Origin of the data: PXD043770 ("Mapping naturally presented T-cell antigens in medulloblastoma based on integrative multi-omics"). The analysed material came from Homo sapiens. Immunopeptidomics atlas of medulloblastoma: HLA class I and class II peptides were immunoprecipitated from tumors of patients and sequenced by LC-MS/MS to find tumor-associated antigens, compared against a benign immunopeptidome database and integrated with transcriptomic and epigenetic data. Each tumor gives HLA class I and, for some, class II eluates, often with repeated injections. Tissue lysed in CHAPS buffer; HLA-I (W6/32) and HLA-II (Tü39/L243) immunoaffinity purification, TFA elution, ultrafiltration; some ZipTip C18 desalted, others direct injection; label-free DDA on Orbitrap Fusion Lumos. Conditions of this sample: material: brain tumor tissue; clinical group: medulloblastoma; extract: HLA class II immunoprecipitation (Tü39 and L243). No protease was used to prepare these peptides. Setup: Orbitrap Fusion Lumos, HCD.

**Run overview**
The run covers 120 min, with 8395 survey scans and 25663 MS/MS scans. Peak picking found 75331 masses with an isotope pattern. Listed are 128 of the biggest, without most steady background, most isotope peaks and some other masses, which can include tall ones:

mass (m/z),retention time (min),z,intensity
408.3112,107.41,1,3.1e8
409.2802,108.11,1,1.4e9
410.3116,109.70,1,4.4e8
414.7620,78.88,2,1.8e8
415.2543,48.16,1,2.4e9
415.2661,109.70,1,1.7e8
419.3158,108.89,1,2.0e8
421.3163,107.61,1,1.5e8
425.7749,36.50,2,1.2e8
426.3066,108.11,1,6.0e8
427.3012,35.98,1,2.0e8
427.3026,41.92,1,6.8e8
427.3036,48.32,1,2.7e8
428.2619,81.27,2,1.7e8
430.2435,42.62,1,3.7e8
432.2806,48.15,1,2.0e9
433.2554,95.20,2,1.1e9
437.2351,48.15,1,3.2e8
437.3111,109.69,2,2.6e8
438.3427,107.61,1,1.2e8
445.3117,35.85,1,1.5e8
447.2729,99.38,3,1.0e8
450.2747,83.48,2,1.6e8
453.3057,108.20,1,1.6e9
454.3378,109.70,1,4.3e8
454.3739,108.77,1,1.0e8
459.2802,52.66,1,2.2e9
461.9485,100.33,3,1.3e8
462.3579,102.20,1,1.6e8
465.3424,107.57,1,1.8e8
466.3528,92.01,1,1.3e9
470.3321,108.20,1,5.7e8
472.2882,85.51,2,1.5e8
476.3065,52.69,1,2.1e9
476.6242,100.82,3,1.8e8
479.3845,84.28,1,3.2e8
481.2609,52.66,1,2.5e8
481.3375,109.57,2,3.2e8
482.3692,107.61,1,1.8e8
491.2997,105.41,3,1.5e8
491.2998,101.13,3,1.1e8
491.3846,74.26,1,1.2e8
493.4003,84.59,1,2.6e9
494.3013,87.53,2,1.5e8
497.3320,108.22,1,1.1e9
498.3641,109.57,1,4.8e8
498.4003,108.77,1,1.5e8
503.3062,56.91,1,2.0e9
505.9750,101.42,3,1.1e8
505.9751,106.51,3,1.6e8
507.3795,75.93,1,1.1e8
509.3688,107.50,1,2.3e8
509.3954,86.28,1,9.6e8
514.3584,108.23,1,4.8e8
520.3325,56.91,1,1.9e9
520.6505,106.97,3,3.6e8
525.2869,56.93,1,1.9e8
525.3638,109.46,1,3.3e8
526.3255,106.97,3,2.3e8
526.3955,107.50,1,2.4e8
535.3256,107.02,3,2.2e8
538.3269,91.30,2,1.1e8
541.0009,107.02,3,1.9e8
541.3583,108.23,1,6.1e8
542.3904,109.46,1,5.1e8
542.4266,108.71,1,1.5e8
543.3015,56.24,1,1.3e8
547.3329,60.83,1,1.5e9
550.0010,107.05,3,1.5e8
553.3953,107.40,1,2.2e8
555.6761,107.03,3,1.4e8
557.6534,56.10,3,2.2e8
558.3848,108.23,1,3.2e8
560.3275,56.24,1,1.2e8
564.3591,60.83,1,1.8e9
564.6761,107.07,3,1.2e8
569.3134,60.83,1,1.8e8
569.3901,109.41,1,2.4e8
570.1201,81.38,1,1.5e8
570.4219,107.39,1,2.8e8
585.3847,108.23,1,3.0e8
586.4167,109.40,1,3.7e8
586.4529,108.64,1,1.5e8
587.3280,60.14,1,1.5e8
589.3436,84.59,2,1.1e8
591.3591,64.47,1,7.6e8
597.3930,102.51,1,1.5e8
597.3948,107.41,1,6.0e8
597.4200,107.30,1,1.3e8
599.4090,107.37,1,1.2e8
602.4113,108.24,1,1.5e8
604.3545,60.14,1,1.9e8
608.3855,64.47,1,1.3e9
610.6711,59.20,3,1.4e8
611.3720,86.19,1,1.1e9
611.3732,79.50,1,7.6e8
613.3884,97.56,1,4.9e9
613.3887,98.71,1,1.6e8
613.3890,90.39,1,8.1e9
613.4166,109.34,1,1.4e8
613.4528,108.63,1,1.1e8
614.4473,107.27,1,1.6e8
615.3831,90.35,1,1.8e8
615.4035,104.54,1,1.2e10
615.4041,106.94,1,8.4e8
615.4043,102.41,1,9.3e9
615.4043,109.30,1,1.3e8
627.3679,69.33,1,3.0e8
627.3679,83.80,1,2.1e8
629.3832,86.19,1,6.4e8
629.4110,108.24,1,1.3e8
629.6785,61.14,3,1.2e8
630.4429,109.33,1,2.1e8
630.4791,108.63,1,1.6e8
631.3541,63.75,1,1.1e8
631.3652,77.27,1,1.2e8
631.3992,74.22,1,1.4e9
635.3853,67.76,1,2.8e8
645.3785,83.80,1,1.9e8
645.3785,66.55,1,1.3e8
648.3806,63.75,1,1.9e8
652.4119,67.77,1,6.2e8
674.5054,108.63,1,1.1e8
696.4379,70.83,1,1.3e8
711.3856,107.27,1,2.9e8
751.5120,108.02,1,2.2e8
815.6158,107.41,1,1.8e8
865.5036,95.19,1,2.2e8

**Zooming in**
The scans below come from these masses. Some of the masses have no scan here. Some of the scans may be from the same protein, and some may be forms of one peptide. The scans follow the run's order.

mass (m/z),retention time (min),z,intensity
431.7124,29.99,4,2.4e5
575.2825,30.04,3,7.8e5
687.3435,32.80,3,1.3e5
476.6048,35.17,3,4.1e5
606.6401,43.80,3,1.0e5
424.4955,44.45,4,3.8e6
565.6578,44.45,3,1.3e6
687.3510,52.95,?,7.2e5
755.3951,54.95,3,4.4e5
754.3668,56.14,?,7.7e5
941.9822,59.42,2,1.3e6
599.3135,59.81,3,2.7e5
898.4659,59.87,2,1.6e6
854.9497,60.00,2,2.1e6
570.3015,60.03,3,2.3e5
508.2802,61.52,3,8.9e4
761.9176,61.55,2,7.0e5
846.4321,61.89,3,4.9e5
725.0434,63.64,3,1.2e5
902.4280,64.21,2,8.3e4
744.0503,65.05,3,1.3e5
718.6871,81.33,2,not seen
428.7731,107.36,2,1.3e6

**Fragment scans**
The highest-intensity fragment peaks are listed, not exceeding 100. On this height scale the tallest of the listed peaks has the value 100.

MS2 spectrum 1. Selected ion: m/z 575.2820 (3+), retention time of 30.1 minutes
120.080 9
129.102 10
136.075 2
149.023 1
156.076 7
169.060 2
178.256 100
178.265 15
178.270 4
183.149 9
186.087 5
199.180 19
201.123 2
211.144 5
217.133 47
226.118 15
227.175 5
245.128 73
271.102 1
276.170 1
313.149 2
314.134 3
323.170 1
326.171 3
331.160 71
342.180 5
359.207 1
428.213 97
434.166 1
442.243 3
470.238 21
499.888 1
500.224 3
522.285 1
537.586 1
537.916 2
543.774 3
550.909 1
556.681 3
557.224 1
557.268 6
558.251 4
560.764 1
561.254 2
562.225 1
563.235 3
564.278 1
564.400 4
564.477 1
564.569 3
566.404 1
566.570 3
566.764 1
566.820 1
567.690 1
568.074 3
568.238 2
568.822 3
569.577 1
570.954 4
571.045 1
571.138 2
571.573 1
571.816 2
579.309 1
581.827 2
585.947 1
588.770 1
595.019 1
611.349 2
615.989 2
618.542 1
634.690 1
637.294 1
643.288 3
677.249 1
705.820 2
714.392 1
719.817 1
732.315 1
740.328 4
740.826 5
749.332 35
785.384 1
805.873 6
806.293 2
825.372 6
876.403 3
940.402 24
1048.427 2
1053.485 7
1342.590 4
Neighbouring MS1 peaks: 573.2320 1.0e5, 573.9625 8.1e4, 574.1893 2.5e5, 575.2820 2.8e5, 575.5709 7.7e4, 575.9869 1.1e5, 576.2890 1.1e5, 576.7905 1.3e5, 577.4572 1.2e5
Marked peaks: 120.080 = F immonium, 136.075 = Y immonium, 156.076 = y(1), 199.180 = a(2), 227.175 = b(2), 271.102 = y(2), 434.166 = y(3), 499.888 = y(12) 3+, 537.586 = y(13) 3+, 537.916 = y(13) 3+ M+1, 562.225 = y(4), 588.770 = y(9) 2+, 677.249 = y(5), 705.820 = y(11) 2+, 740.328 = y(12)-H2O 2+, 740.826 = y(12)-H2O 2+ M+1, 749.332 = y(12) 2+, 805.873 = y(13) 2+, 806.293 = y(6), 1048.427 = y(8)
Best hit: IISSFKNKEDQYDH (prob. 90%)

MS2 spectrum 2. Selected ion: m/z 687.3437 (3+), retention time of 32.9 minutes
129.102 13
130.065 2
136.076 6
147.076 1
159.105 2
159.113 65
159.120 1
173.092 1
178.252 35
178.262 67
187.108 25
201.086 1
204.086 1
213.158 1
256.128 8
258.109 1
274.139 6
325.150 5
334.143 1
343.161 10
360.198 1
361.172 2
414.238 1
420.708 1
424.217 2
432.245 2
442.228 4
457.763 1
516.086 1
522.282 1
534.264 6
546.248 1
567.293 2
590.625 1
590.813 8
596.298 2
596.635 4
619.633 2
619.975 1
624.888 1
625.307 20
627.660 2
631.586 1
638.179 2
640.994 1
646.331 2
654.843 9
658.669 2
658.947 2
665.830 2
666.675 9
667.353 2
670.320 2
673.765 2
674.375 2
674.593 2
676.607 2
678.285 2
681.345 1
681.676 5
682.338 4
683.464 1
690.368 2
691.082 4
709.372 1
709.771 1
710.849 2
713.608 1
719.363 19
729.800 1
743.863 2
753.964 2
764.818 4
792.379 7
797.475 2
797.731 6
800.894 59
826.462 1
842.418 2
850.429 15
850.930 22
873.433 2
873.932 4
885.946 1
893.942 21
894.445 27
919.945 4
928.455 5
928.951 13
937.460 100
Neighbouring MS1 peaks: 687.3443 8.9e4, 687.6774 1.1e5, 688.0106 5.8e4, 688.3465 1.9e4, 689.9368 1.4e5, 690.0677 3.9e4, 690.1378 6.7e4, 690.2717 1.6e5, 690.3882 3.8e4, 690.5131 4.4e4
Marked peaks: 136.076 = Y immonium, 147.076 = y(1), 159.113 = a(2), 187.108 = b(2), 256.128 = b(3)-H2O, 258.109 = EQ internal, 274.139 = b(3), 343.161 = b(4)-H2O, 360.198 = y(3), 361.172 = b(4), 442.228 = b(5)-H2O, 457.763 = y(8) 2+, 522.282 = y(9) 2+, 590.813 = y(10) 2+, 596.298 = y(15) 3+, 596.635 = y(15) 3+ M+1, 625.307 = y(16) 3+, 646.331 = y(11)-NH3 2+, 654.843 = y(11) 2+, 681.345 = parent-H2O 3+, 710.849 = y(12)-NH3 2+, 719.363 = y(12) 2+, 792.379 = y(13)-NH3 2+, 800.894 = y(13) 2+, 850.429 = y(14) 2+, 850.930 = y(14) 2+ M+1, 893.942 = y(15) 2+, 894.445 = y(15) 2+ M+1, 928.455 = y(16)-H2O 2+, 928.951 = y(16)-NH3 2+, 937.460 = y(16) 2+
Best hit: SVSSVYEQHESTPLRGRQ (prob. 99%)

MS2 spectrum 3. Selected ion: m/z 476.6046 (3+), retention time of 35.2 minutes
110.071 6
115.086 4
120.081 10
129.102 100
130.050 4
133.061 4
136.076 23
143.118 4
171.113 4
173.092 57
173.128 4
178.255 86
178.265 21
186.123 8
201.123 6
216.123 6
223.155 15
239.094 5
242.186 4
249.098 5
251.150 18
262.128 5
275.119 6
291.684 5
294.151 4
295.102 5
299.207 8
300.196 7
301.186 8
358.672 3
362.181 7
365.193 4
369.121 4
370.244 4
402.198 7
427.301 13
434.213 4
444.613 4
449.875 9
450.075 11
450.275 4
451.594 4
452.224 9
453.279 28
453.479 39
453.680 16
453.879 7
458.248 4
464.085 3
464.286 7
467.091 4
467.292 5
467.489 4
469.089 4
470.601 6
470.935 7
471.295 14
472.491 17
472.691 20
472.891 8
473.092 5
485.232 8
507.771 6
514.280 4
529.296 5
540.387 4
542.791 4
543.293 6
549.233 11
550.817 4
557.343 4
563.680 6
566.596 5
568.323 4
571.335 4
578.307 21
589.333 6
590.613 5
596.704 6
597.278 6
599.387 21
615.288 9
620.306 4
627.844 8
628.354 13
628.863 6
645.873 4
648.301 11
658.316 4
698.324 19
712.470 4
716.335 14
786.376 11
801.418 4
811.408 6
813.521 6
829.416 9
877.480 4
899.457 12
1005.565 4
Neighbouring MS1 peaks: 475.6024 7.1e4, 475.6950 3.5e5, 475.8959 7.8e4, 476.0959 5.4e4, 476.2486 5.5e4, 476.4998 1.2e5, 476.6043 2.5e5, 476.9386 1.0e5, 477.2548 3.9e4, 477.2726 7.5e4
Marked peaks: 110.071 = H immonium, 136.076 = Y immonium, 173.092 = y(2), 223.155 = a(2), 251.150 = b(2), 291.684 = y(6)-NH3 2+, 299.207 = IKG internal, 300.196 = y(6) 2+, 301.186 = y(3), 358.672 = b(6) 2+, 365.193 = b(3), 427.301 = KGLK internal, 434.213 = b(4)-H2O, 452.224 = b(4), 470.601 = parent-H2O 3+, 470.935 = parent-H2O 3+ M+1, 471.295 = y(5), 507.771 = b(9) 2+, 589.333 = y(11) 2+, 597.278 = b(5)-H2O, 599.387 = y(6), 615.288 = b(5), 628.354 = b(11) 2+, 645.873 = y(12) 2+, 698.324 = b(6)-H2O, 712.470 = y(7), 716.335 = b(6), 801.418 = a(7), 811.408 = b(7)-H2O, 813.521 = y(8), 829.416 = b(7)
Best hit: HLNSYTIKGLKPG (prob. 99%)
Another precursor seems to contribute: KGSEM(+15.99)VVAGKLQDRGPDV (4+), giving 186.123 = b(2), 402.198 = b(4), 549.233 = b(5), 648.301 = b(6), 658.316 = y(6), 786.376 = y(7), 899.457 = y(8)

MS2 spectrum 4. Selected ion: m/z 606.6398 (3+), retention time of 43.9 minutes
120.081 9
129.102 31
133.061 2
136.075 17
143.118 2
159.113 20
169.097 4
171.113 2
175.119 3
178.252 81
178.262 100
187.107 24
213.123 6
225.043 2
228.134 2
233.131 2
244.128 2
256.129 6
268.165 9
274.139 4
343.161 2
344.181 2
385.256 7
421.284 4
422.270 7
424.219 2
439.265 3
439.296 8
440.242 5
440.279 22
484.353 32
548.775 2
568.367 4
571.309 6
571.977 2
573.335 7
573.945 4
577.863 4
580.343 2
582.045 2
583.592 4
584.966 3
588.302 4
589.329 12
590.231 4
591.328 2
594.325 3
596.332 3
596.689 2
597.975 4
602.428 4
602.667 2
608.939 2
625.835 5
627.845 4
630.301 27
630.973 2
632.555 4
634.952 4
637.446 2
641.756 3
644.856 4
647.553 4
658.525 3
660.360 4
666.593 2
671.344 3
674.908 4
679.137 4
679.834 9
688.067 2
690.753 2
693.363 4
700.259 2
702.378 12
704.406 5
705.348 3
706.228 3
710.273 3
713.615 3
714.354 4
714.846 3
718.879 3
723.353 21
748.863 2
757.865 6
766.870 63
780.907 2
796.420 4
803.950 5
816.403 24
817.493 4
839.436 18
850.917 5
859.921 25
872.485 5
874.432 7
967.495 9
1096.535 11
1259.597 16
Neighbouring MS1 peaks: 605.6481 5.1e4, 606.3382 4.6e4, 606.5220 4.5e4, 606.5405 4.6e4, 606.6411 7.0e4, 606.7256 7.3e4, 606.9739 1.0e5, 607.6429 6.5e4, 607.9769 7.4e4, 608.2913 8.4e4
Marked peaks: 136.075 = Y immonium, 159.113 = a(2), 169.097 = b(2)-H2O, 175.119 = y(1), 187.107 = b(2), 256.129 = SVS-H2O internal, 268.165 = b(3)-H2O, 274.139 = SVS internal, 385.256 = y(3), 548.775 = y(9) 2+, 573.335 = y(5), 630.301 = y(10) 2+, 679.834 = y(11) 2+, 702.378 = y(6), 714.354 = y(12)-H2O 2+, 714.846 = y(12)-NH3 2+, 723.353 = y(12) 2+, 757.865 = y(13)-H2O 2+, 766.870 = y(13) 2+, 816.403 = y(14) 2+, 839.436 = y(7), 850.917 = y(15)-H2O 2+, 859.921 = y(15) 2+, 967.495 = y(8), 1096.535 = y(9), 1259.597 = y(10)
Best hit: VSVSSVYEQHESTPLR (prob. 99%)

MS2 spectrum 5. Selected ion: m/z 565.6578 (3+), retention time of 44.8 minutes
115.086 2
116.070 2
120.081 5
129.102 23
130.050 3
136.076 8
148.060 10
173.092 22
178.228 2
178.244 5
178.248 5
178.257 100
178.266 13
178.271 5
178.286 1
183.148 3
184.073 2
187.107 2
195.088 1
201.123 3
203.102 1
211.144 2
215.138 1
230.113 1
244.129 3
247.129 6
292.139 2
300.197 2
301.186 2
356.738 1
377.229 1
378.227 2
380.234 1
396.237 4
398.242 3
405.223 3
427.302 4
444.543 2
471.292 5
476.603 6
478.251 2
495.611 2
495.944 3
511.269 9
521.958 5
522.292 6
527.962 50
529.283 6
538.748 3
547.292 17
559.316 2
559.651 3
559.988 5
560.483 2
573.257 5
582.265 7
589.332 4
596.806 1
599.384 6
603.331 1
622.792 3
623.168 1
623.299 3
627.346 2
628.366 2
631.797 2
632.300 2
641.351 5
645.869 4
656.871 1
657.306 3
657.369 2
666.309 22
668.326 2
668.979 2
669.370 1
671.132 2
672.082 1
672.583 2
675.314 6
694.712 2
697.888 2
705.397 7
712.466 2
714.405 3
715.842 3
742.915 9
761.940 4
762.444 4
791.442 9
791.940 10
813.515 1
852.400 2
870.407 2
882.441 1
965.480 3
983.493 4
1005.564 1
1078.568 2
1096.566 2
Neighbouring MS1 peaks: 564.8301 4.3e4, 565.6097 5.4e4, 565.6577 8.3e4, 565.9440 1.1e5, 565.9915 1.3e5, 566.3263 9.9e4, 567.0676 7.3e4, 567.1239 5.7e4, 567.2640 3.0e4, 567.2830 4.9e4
Relative to scan 3, the neutral mass is about 267.16 Da heavier. Recurring here: that scan's y(3), y(5), y(6), y(6) 2+, y(7), y(8), y(11) 2+ and y(12) 2+. Shifted by that mass, divided by the ion's charge: scan 3's b(5) to 882.441 (b(8) here), b(6) to 983.493 (b(9) here), b(7) to 1096.566 (b(10) here), b(9) 2+ to 641.351 (b(12) 2+ here), b(11) 2+ to 761.940 (b(14) 2+ here).
Marked peaks: 136.076 = Y immonium, 173.092 = y(2), 183.148 = a(2), 211.144 = b(2), 292.139 = PGH internal, 300.197 = y(6) 2+, 301.186 = y(3), 356.738 = y(7) 2+, 377.229 = a(4), 405.223 = b(4), 427.302 = KGLK internal, 471.292 = y(5), 476.603 = y(13) 3+, 495.611 = y(14) 3+, 495.944 = y(14) 3+ M+1, 527.962 = y(15) 3+, 559.651 = parent-H2O 3+, 559.988 = parent-NH3 3+, 589.332 = y(11) 2+, 599.384 = y(6), 641.351 = b(12) 2+, 645.869 = y(12) 2+, 697.888 = b(13) 2+, 705.397 = y(13)-H2O 2+, 712.466 = y(7), 714.405 = y(13) 2+, 742.915 = y(14) 2+, 761.940 = b(14) 2+, 762.444 = b(14) 2+ M+1, 791.442 = y(15) 2+, 791.940 = y(15) 2+ M+1, 813.515 = y(8), 882.441 = b(8), 965.480 = b(9)-H2O, 983.493 = b(9), 1078.568 = b(10)-H2O, 1096.566 = b(10)
Best hit: IPGHLNSYTIKGLKPG (prob. 99%)

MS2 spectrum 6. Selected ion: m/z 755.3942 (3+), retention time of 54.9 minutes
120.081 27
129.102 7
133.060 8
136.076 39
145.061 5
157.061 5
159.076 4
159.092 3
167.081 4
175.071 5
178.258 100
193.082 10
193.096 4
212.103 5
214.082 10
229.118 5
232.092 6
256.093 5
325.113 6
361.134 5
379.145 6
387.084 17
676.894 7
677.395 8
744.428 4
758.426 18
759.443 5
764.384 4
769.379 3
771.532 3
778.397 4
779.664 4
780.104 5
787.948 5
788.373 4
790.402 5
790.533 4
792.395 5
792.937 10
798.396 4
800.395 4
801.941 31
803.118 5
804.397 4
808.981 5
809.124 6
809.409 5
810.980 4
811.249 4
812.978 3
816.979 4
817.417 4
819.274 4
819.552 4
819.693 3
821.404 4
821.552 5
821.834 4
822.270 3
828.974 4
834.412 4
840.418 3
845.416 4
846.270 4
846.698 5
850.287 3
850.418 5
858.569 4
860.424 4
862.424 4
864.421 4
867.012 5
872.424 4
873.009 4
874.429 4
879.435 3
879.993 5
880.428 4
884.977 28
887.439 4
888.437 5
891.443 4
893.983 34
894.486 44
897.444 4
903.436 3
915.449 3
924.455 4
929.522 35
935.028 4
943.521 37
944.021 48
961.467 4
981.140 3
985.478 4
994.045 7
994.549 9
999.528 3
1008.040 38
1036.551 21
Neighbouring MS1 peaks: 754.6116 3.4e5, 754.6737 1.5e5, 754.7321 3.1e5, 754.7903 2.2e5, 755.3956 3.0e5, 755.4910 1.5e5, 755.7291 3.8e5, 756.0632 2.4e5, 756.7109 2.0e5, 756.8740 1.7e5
Marked peaks: 136.076 = Y immonium, 175.071 = y(2)-H2O, 193.082 = y(2), 232.092 = y(3)-H2O, 361.134 = y(4)-H2O, 379.145 = y(4), 676.894 = b(12) 2+, 677.395 = b(12) 2+ M+1, 758.426 = b(13) 2+, 792.395 = y(15)-H2O 2+, 792.937 = b(14)-H2O 2+, 801.941 = b(14) 2+, 884.977 = b(16)-H2O 2+, 893.983 = b(16) 2+, 894.486 = b(16) 2+ M+1, 943.521 = b(17) 2+, 944.021 = b(17) 2+ M+1, 999.528 = b(18)-NH3 2+, 1008.040 = b(18) 2+, 1036.551 = b(19) 2+
Best hit: RPQAPITGYRIVYSPSVEGSS (prob. 90%)

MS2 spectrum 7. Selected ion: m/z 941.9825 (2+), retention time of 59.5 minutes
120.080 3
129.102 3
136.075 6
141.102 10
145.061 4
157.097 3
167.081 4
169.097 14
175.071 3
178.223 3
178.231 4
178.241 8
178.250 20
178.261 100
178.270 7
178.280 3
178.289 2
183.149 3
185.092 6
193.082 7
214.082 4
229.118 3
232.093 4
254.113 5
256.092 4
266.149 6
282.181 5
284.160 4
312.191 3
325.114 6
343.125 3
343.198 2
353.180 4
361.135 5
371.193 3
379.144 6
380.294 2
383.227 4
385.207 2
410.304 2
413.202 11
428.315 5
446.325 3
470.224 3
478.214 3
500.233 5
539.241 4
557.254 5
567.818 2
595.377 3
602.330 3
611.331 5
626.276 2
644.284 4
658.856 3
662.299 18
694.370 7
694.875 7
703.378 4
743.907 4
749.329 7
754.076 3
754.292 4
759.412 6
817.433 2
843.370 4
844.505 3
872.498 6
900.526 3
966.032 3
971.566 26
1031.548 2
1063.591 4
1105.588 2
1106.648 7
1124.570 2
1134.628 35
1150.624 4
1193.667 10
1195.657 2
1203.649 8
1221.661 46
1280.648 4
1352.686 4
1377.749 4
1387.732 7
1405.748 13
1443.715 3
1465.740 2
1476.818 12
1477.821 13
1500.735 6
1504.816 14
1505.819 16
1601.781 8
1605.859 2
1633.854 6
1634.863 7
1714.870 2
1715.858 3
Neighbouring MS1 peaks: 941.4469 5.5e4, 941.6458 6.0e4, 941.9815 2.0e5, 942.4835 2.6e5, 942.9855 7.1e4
Compared with scan 6, this peptide measures about 381.21 Da lighter. Shared peaks include that scan's y(2) and y(4). Shifted by that mass, divided by the ion's charge: scan 6's b(13) 2+ to 567.818 (b(10) 2+ here), b(14) 2+ to 611.331 (b(11) 2+ here), b(16) 2+ to 703.378 (b(13) 2+ here), b(18) 2+ to 817.433 (b(15) 2+ here).
Marked peaks: 136.075 = Y immonium, 141.102 = a(2), 145.061 = GS internal, 157.097 = SP-CO internal, 167.081 = SP-H2O internal, 169.097 = b(2), 175.071 = y(2)-H2O, 185.092 = SP internal, 193.082 = y(2), 229.118 = VE internal, 232.093 = y(3)-H2O, 266.149 = PSV-H2O internal, 282.181 = b(3), 284.160 = PSV internal, 312.191 = PIT internal, 361.135 = y(4)-H2O, 371.193 = SPSV internal, 379.144 = y(4), 383.227 = b(4), 413.202 = PSVE internal, 470.224 = PSVEG internal, 478.214 = y(5), 557.254 = PSVEGS internal, 567.818 = b(10) 2+, 602.330 = b(11)-H2O 2+, 611.331 = b(11) 2+, 644.284 = y(7)-H2O, 662.299 = y(7), 694.370 = b(13)-H2O 2+, 694.875 = b(13)-H2O 2+ M+1, 703.378 = b(13) 2+, 743.907 = b(14)-H2O 2+, 749.329 = y(8), 759.412 = b(7), 817.433 = b(15) 2+, 844.505 = a(8), 872.498 = b(8), 971.566 = b(9), 1134.628 = b(10), 1193.667 = a(11), 1203.649 = b(11)-H2O, 1221.661 = b(11), 1280.648 = y(12), 1377.749 = a(13), 1387.732 = b(13)-H2O, 1405.748 = b(13), 1443.715 = y(13), 1476.818 = a(14), 1477.821 = a(14) M+1, 1500.735 = y(14), 1504.816 = b(14), 1505.819 = b(14) M+1, 1601.781 = y(15), 1605.859 = a(15), 1633.854 = b(15), 1634.863 = b(15) M+1, 1714.870 = y(16)
Best hit: APITGYRIVYSPSVEGSS (prob. 99%)

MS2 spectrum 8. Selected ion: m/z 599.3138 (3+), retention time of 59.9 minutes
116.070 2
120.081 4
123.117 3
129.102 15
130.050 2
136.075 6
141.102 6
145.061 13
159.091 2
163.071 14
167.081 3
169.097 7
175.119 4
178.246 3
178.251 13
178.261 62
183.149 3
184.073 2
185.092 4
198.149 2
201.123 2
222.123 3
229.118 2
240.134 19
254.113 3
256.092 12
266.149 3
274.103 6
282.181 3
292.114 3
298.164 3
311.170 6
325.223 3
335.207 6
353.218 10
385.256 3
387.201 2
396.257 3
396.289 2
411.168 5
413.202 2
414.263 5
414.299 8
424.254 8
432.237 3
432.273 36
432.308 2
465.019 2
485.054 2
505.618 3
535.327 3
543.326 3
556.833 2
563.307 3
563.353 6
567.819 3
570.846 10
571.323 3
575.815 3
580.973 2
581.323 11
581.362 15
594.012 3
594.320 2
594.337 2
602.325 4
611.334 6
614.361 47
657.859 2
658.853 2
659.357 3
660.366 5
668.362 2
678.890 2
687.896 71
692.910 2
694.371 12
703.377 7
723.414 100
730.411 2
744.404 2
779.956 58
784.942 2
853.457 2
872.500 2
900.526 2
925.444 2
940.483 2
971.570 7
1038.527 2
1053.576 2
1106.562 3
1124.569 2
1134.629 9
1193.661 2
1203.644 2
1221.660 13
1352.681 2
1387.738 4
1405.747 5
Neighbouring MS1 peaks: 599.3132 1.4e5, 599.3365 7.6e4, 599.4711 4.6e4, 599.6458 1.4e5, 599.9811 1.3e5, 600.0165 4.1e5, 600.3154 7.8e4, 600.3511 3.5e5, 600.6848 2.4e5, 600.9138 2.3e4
Compared with scan 7, the neutral mass is about 87.03 Da lighter. Recurring here: scan 7's b(8), b(9), b(10), b(10) 2+, b(11), b(11) 2+, b(13) and b(13) 2+. Shifted by that mass: that scan's y(4) to 292.114 (y(3) here).
Marked peaks: 136.075 = Y immonium, 141.102 = a(2), 145.061 = y(2)-H2O, 163.071 = y(2), 169.097 = b(2), 274.103 = y(3)-H2O, 282.181 = b(3), 292.114 = y(3), 567.819 = b(10) 2+, 602.325 = b(11)-H2O 2+, 611.334 = b(11) 2+, 694.371 = b(13)-H2O 2+, 703.377 = b(13) 2+, 744.404 = b(14)-NH3 2+, 872.500 = b(8), 971.570 = b(9), 1134.629 = b(10), 1193.661 = a(11), 1203.644 = b(11)-H2O, 1221.660 = b(11), 1387.738 = b(13)-H2O, 1405.747 = b(13)
Best hit: APITGYRIVYSPSVEGS (prob. 99%)

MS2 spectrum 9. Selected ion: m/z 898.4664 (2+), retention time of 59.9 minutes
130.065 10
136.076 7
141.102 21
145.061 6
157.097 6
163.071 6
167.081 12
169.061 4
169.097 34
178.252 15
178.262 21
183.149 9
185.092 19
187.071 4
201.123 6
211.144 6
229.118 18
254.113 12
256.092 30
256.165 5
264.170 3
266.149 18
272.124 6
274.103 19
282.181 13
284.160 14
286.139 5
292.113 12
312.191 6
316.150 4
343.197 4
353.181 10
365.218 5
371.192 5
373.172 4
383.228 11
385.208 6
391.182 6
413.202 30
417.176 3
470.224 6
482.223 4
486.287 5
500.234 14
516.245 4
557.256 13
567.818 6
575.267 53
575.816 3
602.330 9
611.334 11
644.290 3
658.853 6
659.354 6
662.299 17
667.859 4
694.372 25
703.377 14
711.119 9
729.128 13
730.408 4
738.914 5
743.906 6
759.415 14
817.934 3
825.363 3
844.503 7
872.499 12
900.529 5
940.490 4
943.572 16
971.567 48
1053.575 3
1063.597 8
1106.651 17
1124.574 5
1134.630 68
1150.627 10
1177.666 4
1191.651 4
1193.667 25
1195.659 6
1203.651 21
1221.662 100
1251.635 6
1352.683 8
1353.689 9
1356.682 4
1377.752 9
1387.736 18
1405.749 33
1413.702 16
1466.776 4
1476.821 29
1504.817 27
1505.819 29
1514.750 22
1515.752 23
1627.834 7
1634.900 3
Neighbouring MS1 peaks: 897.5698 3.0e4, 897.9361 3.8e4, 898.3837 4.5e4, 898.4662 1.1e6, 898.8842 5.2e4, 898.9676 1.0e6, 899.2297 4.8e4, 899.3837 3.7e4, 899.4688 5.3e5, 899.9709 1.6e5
The same neutral mass as scan 8, at another charge and at about the same time. Shared peaks include that scan's b(10), b(10) 2+, b(11), b(11) 2+, b(13), b(13) 2+, y(2) and y(3).
Marked peaks: 136.076 = Y immonium, 141.102 = a(2), 145.061 = y(2)-H2O, 157.097 = SP-CO internal, 163.071 = y(2), 167.081 = SP-H2O internal, 169.061 = EG-H2O internal, 169.097 = b(2), 183.149 = PI-CO internal, 185.092 = SP internal, 187.071 = EG internal, 201.123 = VE-CO internal, 211.144 = PI internal, 229.118 = VE internal, 254.113 = SPS-H2O internal, 264.170 = b(3)-H2O, 266.149 = PSV-H2O internal, 272.124 = SPS internal, 274.103 = y(3)-H2O, 282.181 = b(3), 284.160 = PSV internal, 286.139 = VEG internal, 292.113 = y(3), 312.191 = PIT internal, 316.150 = SVE internal, 365.218 = b(4)-H2O, 371.192 = SPSV internal, 373.172 = y(4)-H2O, 383.228 = b(4), 391.182 = y(4), 413.202 = PSVE internal, 470.224 = PSVEG internal, 486.287 = b(9) 2+, 557.256 = y(6)-H2O, 567.818 = b(10) 2+, 575.267 = y(6), 602.330 = b(11)-H2O 2+, 611.334 = b(11) 2+, 644.290 = y(7)-H2O, 662.299 = y(7), 694.372 = b(13)-H2O 2+, 703.377 = b(13) 2+, 743.906 = b(14)-H2O 2+, 759.415 = b(7), 825.363 = y(8), 844.503 = a(8), 872.499 = b(8), 943.572 = a(9), 971.567 = b(9), 1134.630 = b(10), 1193.667 = a(11), 1203.651 = b(11)-H2O, 1221.662 = b(11), 1356.682 = y(12), 1377.752 = a(13), 1387.736 = b(13)-H2O, 1405.749 = b(13), 1413.702 = y(13), 1476.821 = a(14), 1504.817 = b(14), 1505.819 = b(14) M+1, 1514.750 = y(14), 1515.752 = y(14) M+1, 1627.834 = y(15)
Best hit: APITGYRIVYSPSVEGS (prob. 99%)

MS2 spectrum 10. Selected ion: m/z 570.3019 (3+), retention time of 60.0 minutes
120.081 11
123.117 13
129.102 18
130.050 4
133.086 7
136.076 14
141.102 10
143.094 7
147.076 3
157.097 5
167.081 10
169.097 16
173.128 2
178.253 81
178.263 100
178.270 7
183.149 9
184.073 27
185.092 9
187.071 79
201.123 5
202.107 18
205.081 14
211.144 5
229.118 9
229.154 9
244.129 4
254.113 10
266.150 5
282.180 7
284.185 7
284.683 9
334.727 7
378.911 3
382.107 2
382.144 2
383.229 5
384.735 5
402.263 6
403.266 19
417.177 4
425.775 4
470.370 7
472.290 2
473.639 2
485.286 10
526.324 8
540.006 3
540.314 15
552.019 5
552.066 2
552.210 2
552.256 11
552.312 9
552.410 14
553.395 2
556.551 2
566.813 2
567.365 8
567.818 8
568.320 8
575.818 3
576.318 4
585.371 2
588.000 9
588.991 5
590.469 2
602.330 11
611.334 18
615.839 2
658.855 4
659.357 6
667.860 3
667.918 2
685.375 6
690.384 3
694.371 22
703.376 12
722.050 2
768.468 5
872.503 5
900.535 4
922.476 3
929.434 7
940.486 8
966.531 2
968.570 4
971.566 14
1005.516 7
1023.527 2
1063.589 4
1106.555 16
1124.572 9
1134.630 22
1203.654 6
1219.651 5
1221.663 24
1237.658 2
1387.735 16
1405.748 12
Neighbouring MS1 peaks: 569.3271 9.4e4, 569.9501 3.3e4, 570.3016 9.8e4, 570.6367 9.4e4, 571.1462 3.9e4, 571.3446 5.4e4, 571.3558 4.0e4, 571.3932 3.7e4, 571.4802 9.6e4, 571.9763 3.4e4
Compared with scan 9, the neutral mass is about 87.03 Da lighter. The peaks in common include that scan's b(8), b(9), b(10), b(10) 2+, b(11), b(11) 2+, b(13) and b(13) 2+. Moved by the same mass: that scan's y(3) to 205.081 (y(2) here).
Marked peaks: 136.076 = Y immonium, 141.102 = a(2), 169.097 = b(2), 187.071 = y(2)-H2O, 205.081 = y(2), 282.180 = b(3), 383.229 = b(4), 567.818 = b(10) 2+, 568.320 = b(10) 2+ M+1, 602.330 = b(11)-H2O 2+, 611.334 = b(11) 2+, 694.371 = b(13)-H2O 2+, 703.376 = b(13) 2+, 872.503 = b(8), 971.566 = b(9), 1134.630 = b(10), 1203.654 = b(11)-H2O, 1221.663 = b(11), 1387.735 = b(13)-H2O, 1405.748 = b(13)
Best hit: APITGYRIVYSPSVEG (prob. 99%)

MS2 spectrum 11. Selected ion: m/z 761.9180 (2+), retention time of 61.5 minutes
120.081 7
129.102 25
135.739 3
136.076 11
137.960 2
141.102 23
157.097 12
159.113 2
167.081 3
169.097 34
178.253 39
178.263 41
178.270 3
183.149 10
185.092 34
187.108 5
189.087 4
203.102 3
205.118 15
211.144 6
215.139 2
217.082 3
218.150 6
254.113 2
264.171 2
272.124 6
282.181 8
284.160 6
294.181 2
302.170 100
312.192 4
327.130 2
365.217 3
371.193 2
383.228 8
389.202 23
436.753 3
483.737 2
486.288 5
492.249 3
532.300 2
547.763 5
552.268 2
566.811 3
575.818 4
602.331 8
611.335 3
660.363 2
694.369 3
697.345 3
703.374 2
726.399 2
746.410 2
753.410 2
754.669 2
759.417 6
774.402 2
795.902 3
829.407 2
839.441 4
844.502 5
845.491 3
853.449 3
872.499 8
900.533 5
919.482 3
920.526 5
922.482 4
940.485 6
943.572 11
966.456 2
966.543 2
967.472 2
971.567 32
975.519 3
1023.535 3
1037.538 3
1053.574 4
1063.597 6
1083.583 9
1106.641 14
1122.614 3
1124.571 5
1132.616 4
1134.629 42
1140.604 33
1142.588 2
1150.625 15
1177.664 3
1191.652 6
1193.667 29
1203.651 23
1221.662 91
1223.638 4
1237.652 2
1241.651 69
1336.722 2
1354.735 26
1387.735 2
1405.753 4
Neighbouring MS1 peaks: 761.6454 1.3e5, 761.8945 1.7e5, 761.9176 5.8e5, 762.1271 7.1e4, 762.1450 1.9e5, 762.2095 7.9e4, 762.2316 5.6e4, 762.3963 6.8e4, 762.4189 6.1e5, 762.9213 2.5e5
Relative to scan 10, the neutral mass is about 186.06 Da lighter. The peaks in common include scan 10's b(4), b(8), b(9), b(10), b(11), b(11) 2+, b(13) and b(13) 2+.
Marked peaks: 136.076 = Y immonium, 141.102 = a(2), 157.097 = SP-CO internal, 167.081 = SP-H2O internal, 169.097 = b(2), 183.149 = PI-CO internal, 185.092 = SP internal, 187.108 = y(2)-H2O, 205.118 = y(2), 211.144 = PI internal, 215.139 = IT internal, 254.113 = SPS-H2O internal, 264.171 = b(3)-H2O, 272.124 = SPS internal, 282.181 = b(3), 284.160 = y(3)-H2O, 294.181 = PIT-H2O internal, 302.170 = y(3), 312.192 = PIT internal, 365.217 = b(4)-H2O, 371.193 = y(4)-H2O, 383.228 = b(4), 389.202 = y(4), 436.753 = b(8) 2+, 486.288 = b(9) 2+, 552.268 = y(5), 602.331 = b(11)-H2O 2+, 611.335 = b(11) 2+, 694.369 = b(13)-H2O 2+, 703.374 = b(13) 2+, 726.399 = y(13) 2+, 746.410 = y(7)-H2O, 753.410 = parent-NH3 2+, 759.417 = b(7), 844.502 = a(8), 872.499 = b(8), 920.526 = y(8), 943.572 = a(9), 971.567 = b(9), 1083.583 = y(9), 1106.641 = a(10), 1134.629 = b(10), 1140.604 = y(10), 1193.667 = a(11), 1203.651 = b(11)-H2O, 1221.662 = b(11), 1223.638 = y(11)-H2O, 1241.651 = y(11), 1336.722 = y(12)-H2O, 1354.735 = y(12), 1387.735 = b(13)-H2O, 1405.753 = b(13)
Best hit: APITGYRIVYSPSV (prob. 99%)

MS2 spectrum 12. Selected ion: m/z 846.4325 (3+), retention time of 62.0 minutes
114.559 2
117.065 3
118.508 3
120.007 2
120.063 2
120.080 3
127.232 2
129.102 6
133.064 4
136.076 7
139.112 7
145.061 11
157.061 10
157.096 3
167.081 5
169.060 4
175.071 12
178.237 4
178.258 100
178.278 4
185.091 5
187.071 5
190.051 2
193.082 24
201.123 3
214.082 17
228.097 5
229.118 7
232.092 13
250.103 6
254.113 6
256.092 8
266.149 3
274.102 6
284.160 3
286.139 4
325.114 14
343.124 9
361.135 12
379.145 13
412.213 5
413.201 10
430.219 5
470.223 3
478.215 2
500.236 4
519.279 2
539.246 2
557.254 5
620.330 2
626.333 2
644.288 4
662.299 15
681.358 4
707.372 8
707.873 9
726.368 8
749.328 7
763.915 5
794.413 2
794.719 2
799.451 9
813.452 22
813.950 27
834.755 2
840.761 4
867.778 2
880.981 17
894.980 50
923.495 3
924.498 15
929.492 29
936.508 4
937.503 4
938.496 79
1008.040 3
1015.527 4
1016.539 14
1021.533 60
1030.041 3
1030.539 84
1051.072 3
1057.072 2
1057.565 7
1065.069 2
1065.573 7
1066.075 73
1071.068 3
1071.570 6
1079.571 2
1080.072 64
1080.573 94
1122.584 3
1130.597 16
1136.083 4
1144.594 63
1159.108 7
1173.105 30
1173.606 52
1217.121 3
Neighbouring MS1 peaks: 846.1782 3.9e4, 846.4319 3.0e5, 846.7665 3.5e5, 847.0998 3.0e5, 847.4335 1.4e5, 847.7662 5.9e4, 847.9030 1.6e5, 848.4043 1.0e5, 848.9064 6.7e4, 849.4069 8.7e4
Against scan 6, the neutral mass is about 273.11 Da heavier. The peaks in common include that scan's y(2) and y(4). Moved by the same mass, divided by the ion's charge: scan 6's b(12) 2+ to 813.452 (b(14) 2+ here), b(13) 2+ to 894.980 (b(15) 2+ here), b(14) 2+ to 938.496 (b(16) 2+ here), b(16) 2+ to 1030.539 (b(18) 2+ here), b(17) 2+ to 1080.072 (b(19) 2+ here).
Marked peaks: 117.065 = GS-CO internal, 136.076 = Y immonium, 145.061 = GS internal, 157.096 = SP-CO internal, 167.081 = SP-H2O internal, 169.060 = EG-H2O internal, 175.071 = y(2)-H2O, 185.091 = SP internal, 187.071 = EG internal, 193.082 = y(2), 201.123 = VE-CO internal, 229.118 = VE internal, 232.092 = y(3)-H2O, 250.103 = y(3), 256.092 = EGS-H2O internal, 266.149 = PSV-H2O internal, 274.102 = EGS internal, 284.160 = PSV internal, 286.139 = VEG internal, 361.135 = y(4)-H2O, 379.145 = y(4), 412.213 = b(7) 2+, 413.201 = PSVE internal, 430.219 = b(3), 470.223 = PSVEG internal, 478.215 = y(5), 519.279 = b(9) 2+, 557.254 = PSVEGS internal, 644.288 = y(7)-H2O, 662.299 = y(7), 707.372 = b(12) 2+, 707.873 = b(12) 2+ M+1, 726.368 = b(6), 749.328 = y(8), 763.915 = b(13) 2+, 813.452 = b(14) 2+, 813.950 = b(14) 2+ M+1, 840.761 = parent-NH3 3+, 894.980 = b(15) 2+, 929.492 = b(16)-H2O 2+, 936.508 = b(8), 937.503 = b(8) M+1, 938.496 = b(16) 2+, 1021.533 = b(18)-H2O 2+, 1030.539 = b(18) 2+, 1071.068 = b(19)-H2O 2+, 1071.570 = b(19)-H2O 2+ M+1, 1080.072 = b(19) 2+, 1080.573 = b(19) 2+ M+1, 1136.083 = b(20)-NH3 2+, 1144.594 = b(20) 2+, 1173.105 = b(21) 2+, 1173.606 = b(21) 2+ M+1
Best hit: WSRPQAPITGYRIVYSPSVEGSS (prob. 99%)

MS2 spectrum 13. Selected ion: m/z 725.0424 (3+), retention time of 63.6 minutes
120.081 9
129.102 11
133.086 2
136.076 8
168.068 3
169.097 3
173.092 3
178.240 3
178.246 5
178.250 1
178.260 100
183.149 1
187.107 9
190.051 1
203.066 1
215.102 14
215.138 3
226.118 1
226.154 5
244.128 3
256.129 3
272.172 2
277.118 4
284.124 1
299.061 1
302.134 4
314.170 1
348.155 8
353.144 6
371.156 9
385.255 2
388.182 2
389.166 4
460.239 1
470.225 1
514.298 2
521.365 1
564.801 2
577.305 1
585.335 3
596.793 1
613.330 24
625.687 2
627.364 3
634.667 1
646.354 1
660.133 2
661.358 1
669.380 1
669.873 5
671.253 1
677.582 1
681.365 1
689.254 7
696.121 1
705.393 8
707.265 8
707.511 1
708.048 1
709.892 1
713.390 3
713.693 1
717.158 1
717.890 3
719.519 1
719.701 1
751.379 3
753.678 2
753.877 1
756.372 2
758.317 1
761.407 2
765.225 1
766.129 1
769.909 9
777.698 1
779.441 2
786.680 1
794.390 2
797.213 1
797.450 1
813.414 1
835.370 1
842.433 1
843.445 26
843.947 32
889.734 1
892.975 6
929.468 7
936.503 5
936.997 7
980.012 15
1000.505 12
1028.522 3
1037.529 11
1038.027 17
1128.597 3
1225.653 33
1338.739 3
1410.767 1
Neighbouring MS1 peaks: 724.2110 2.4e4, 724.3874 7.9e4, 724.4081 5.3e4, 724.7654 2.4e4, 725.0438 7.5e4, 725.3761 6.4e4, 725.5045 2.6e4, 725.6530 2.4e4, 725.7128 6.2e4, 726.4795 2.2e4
Marked peaks: 120.081 = F immonium, 187.107 = a(2), 203.066 = DS internal, 215.102 = b(2), 226.154 = PK internal, 272.172 = y(2), 277.118 = FE internal, 284.124 = b(3)-H2O, 302.134 = b(3), 314.170 = EAL internal, 348.155 = FEA internal, 371.156 = b(4)-H2O, 385.255 = y(3), 389.166 = b(4), 470.225 = b(5)-H2O, 514.298 = y(4), 564.801 = y(10) 2+, 585.335 = y(5), 613.330 = y(11) 2+, 661.358 = y(12)-NH3 2+, 669.873 = y(12) 2+, 705.393 = y(13) 2+, 713.390 = y(6), 769.909 = y(14) 2+, 842.433 = y(7), 843.445 = y(15) 2+, 843.947 = y(15) 2+ M+1, 892.975 = y(16) 2+, 929.468 = y(8), 936.503 = y(17) 2+, 936.997 = y(17) 2+ M+1, 980.012 = y(18) 2+, 1000.505 = y(9), 1028.522 = y(19)-H2O 2+, 1037.529 = y(19) 2+, 1038.027 = y(19) 2+ M+1, 1128.597 = y(10), 1225.653 = y(11), 1338.739 = y(12)
Best hit: VDSSVFEALPKASEQAELPR (prob. 99%)

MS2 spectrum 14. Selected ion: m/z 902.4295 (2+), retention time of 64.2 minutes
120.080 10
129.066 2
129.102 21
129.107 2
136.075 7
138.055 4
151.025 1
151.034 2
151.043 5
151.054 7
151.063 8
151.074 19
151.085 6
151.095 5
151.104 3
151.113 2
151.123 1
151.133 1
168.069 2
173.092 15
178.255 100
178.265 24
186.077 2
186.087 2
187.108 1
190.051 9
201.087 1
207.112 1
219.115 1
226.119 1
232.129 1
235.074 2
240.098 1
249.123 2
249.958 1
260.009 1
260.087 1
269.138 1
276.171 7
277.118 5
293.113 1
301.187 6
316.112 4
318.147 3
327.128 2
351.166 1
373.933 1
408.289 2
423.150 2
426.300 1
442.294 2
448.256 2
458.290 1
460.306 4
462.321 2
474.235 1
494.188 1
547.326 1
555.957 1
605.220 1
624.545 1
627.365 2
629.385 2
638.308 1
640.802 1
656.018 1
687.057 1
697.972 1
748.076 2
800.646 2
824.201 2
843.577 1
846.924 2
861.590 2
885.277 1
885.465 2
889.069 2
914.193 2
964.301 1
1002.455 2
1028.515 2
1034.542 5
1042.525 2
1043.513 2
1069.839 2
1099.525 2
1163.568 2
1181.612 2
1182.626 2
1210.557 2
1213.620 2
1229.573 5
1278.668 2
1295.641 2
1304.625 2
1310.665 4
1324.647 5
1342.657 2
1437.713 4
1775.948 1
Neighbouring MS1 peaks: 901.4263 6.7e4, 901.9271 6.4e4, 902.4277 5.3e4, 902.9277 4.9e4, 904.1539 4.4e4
Marked peaks: 120.080 = F immonium, 129.066 = b(2), 136.075 = Y immonium, 173.092 = y(2), 301.187 = y(3), 448.256 = y(4), 494.188 = b(5), 547.326 = y(5), 605.220 = b(6)-H2O, 1034.542 = y(10), 1181.612 = y(11), 1310.665 = y(12)
Best hit: AGSDYEFTEGTVVFKPG (prob. 90%)

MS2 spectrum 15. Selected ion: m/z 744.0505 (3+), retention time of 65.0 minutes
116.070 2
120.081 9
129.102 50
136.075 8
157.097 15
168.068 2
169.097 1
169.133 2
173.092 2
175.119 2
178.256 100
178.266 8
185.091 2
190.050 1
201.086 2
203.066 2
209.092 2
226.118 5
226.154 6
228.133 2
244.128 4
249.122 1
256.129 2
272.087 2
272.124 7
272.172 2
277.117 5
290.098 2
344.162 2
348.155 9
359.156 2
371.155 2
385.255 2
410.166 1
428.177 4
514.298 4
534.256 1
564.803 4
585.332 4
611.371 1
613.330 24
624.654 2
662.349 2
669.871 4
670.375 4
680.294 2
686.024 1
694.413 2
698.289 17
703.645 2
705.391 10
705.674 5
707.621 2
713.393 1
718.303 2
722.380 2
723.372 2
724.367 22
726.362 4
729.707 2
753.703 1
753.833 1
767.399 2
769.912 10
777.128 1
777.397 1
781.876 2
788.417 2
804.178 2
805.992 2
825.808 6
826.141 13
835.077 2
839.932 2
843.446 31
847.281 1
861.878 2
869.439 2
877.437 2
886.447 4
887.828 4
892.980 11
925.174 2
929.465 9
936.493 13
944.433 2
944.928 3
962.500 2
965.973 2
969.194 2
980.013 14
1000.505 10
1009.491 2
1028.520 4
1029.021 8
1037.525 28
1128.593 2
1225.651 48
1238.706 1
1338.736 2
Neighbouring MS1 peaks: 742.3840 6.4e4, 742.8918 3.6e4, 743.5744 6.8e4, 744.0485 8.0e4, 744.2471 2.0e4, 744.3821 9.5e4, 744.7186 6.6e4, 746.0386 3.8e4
Compared with scan 13, this peptide measures about 57.02 Da heavier. Shared peaks include that scan's y(12) 2+, y(13) 2+, y(14) 2+, y(15) 2+, y(16) 2+, y(17) 2+, y(18) 2+ and y(19) 2+. Shifted by that mass: scan 13's b(2) to 272.124 (b(3) here), b(3) to 359.156 (b(4) here).
Marked peaks: 120.081 = F immonium, 129.102 = a(2), 157.097 = b(2), 173.092 = EA-CO internal, 175.119 = y(1), 201.086 = EA internal, 203.066 = DS internal, 226.154 = PK internal, 244.128 = a(3), 249.122 = FE-CO internal, 272.087 = DSS-H2O internal, 272.124 = b(3), 272.172 = y(2), 277.117 = FE internal, 290.098 = DSS internal, 348.155 = FEA internal, 359.156 = b(4), 385.255 = y(3), 428.177 = b(5)-H2O, 514.298 = y(4), 564.803 = y(10) 2+, 585.332 = y(5), 613.330 = y(11) 2+, 669.871 = y(12) 2+, 670.375 = y(12) 2+ M+1, 705.391 = y(13) 2+, 713.393 = y(6), 769.912 = y(14) 2+, 843.446 = y(15) 2+, 892.980 = y(16) 2+, 929.465 = y(8), 936.493 = y(17) 2+, 980.013 = y(18) 2+, 1000.505 = y(9), 1028.520 = b(20) 2+, 1029.021 = y(19)-NH3 2+, 1037.525 = y(19) 2+, 1128.593 = y(10), 1225.651 = y(11), 1338.736 = y(12)
Best hit: GVDSSVFEALPKASEQAELPR (prob. 99%)

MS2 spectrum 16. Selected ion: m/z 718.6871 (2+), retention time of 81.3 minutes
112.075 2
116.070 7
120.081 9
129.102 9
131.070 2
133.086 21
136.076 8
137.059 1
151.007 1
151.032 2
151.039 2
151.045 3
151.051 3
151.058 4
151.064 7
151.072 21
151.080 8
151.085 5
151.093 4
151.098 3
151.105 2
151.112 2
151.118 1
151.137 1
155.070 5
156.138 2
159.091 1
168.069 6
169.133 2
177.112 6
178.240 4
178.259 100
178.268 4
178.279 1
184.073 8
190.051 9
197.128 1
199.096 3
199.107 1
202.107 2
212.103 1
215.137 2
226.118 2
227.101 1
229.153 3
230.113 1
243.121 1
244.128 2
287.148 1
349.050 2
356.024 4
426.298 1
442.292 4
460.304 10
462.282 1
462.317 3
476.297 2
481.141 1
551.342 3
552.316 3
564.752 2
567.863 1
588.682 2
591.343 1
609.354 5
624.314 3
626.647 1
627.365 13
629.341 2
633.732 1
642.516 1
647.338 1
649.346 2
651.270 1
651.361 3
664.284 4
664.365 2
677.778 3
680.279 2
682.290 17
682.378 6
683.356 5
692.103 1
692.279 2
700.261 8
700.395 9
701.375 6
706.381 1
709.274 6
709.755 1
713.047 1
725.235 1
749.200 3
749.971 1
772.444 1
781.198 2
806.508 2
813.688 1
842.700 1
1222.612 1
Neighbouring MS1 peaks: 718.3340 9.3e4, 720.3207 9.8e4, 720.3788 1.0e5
Marked peaks: no ion series assigned
Best hit: unknown

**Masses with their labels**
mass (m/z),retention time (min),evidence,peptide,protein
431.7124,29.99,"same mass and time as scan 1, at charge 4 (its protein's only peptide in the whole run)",IISSFKNKEDQYDH,HSPA4 (rests on one peptide)
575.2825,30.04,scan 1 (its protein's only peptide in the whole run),IISSFKNKEDQYDH,HSPA4 (rests on one peptide)
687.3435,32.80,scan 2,SVSSVYEQHESTPLRGRQ,FN1
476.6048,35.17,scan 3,HLNSYTIKGLKPG,FN1
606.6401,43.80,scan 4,VSVSSVYEQHESTPLR,FN1
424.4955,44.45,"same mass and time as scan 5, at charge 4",IPGHLNSYTIKGLKPG,FN1
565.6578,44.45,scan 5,IPGHLNSYTIKGLKPG,FN1
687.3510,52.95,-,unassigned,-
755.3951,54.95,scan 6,RPQAPITGYRIVYSPSVEGSS,FN1
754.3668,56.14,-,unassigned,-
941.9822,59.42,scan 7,APITGYRIVYSPSVEGSS,FN1
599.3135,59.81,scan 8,APITGYRIVYSPSVEGS,FN1
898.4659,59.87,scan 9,APITGYRIVYSPSVEGS,FN1
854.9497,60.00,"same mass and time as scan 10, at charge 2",APITGYRIVYSPSVEG,FN1
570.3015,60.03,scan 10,APITGYRIVYSPSVEG,FN1
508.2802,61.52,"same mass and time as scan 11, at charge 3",APITGYRIVYSPSV,FN1
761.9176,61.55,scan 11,APITGYRIVYSPSV,FN1
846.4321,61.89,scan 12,WSRPQAPITGYRIVYSPSVEGSS,FN1
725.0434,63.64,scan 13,VDSSVFEALPKASEQAELPR,OAF
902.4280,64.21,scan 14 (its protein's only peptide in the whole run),AGSDYEFTEGTVVFKPG,SLC8A1 (rests on one peptide)
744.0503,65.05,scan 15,GVDSSVFEALPKASEQAELPR,OAF
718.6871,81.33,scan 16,unassigned,-
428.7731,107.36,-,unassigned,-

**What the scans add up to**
- Scans 2, 3, 4, 5, 6, 7, 8, 9, 10, 11 and 12: 10 peptides of Fibronectin (FN1, P02751). These scans cover residues 659-674, 831-853 and 1427-1445 of its 2477 residues.
- Scans 13 and 15: 2 peptides of Out at first protein homolog (OAF, Q86UD1). These scans cover residues 183-203 of its 273 residues.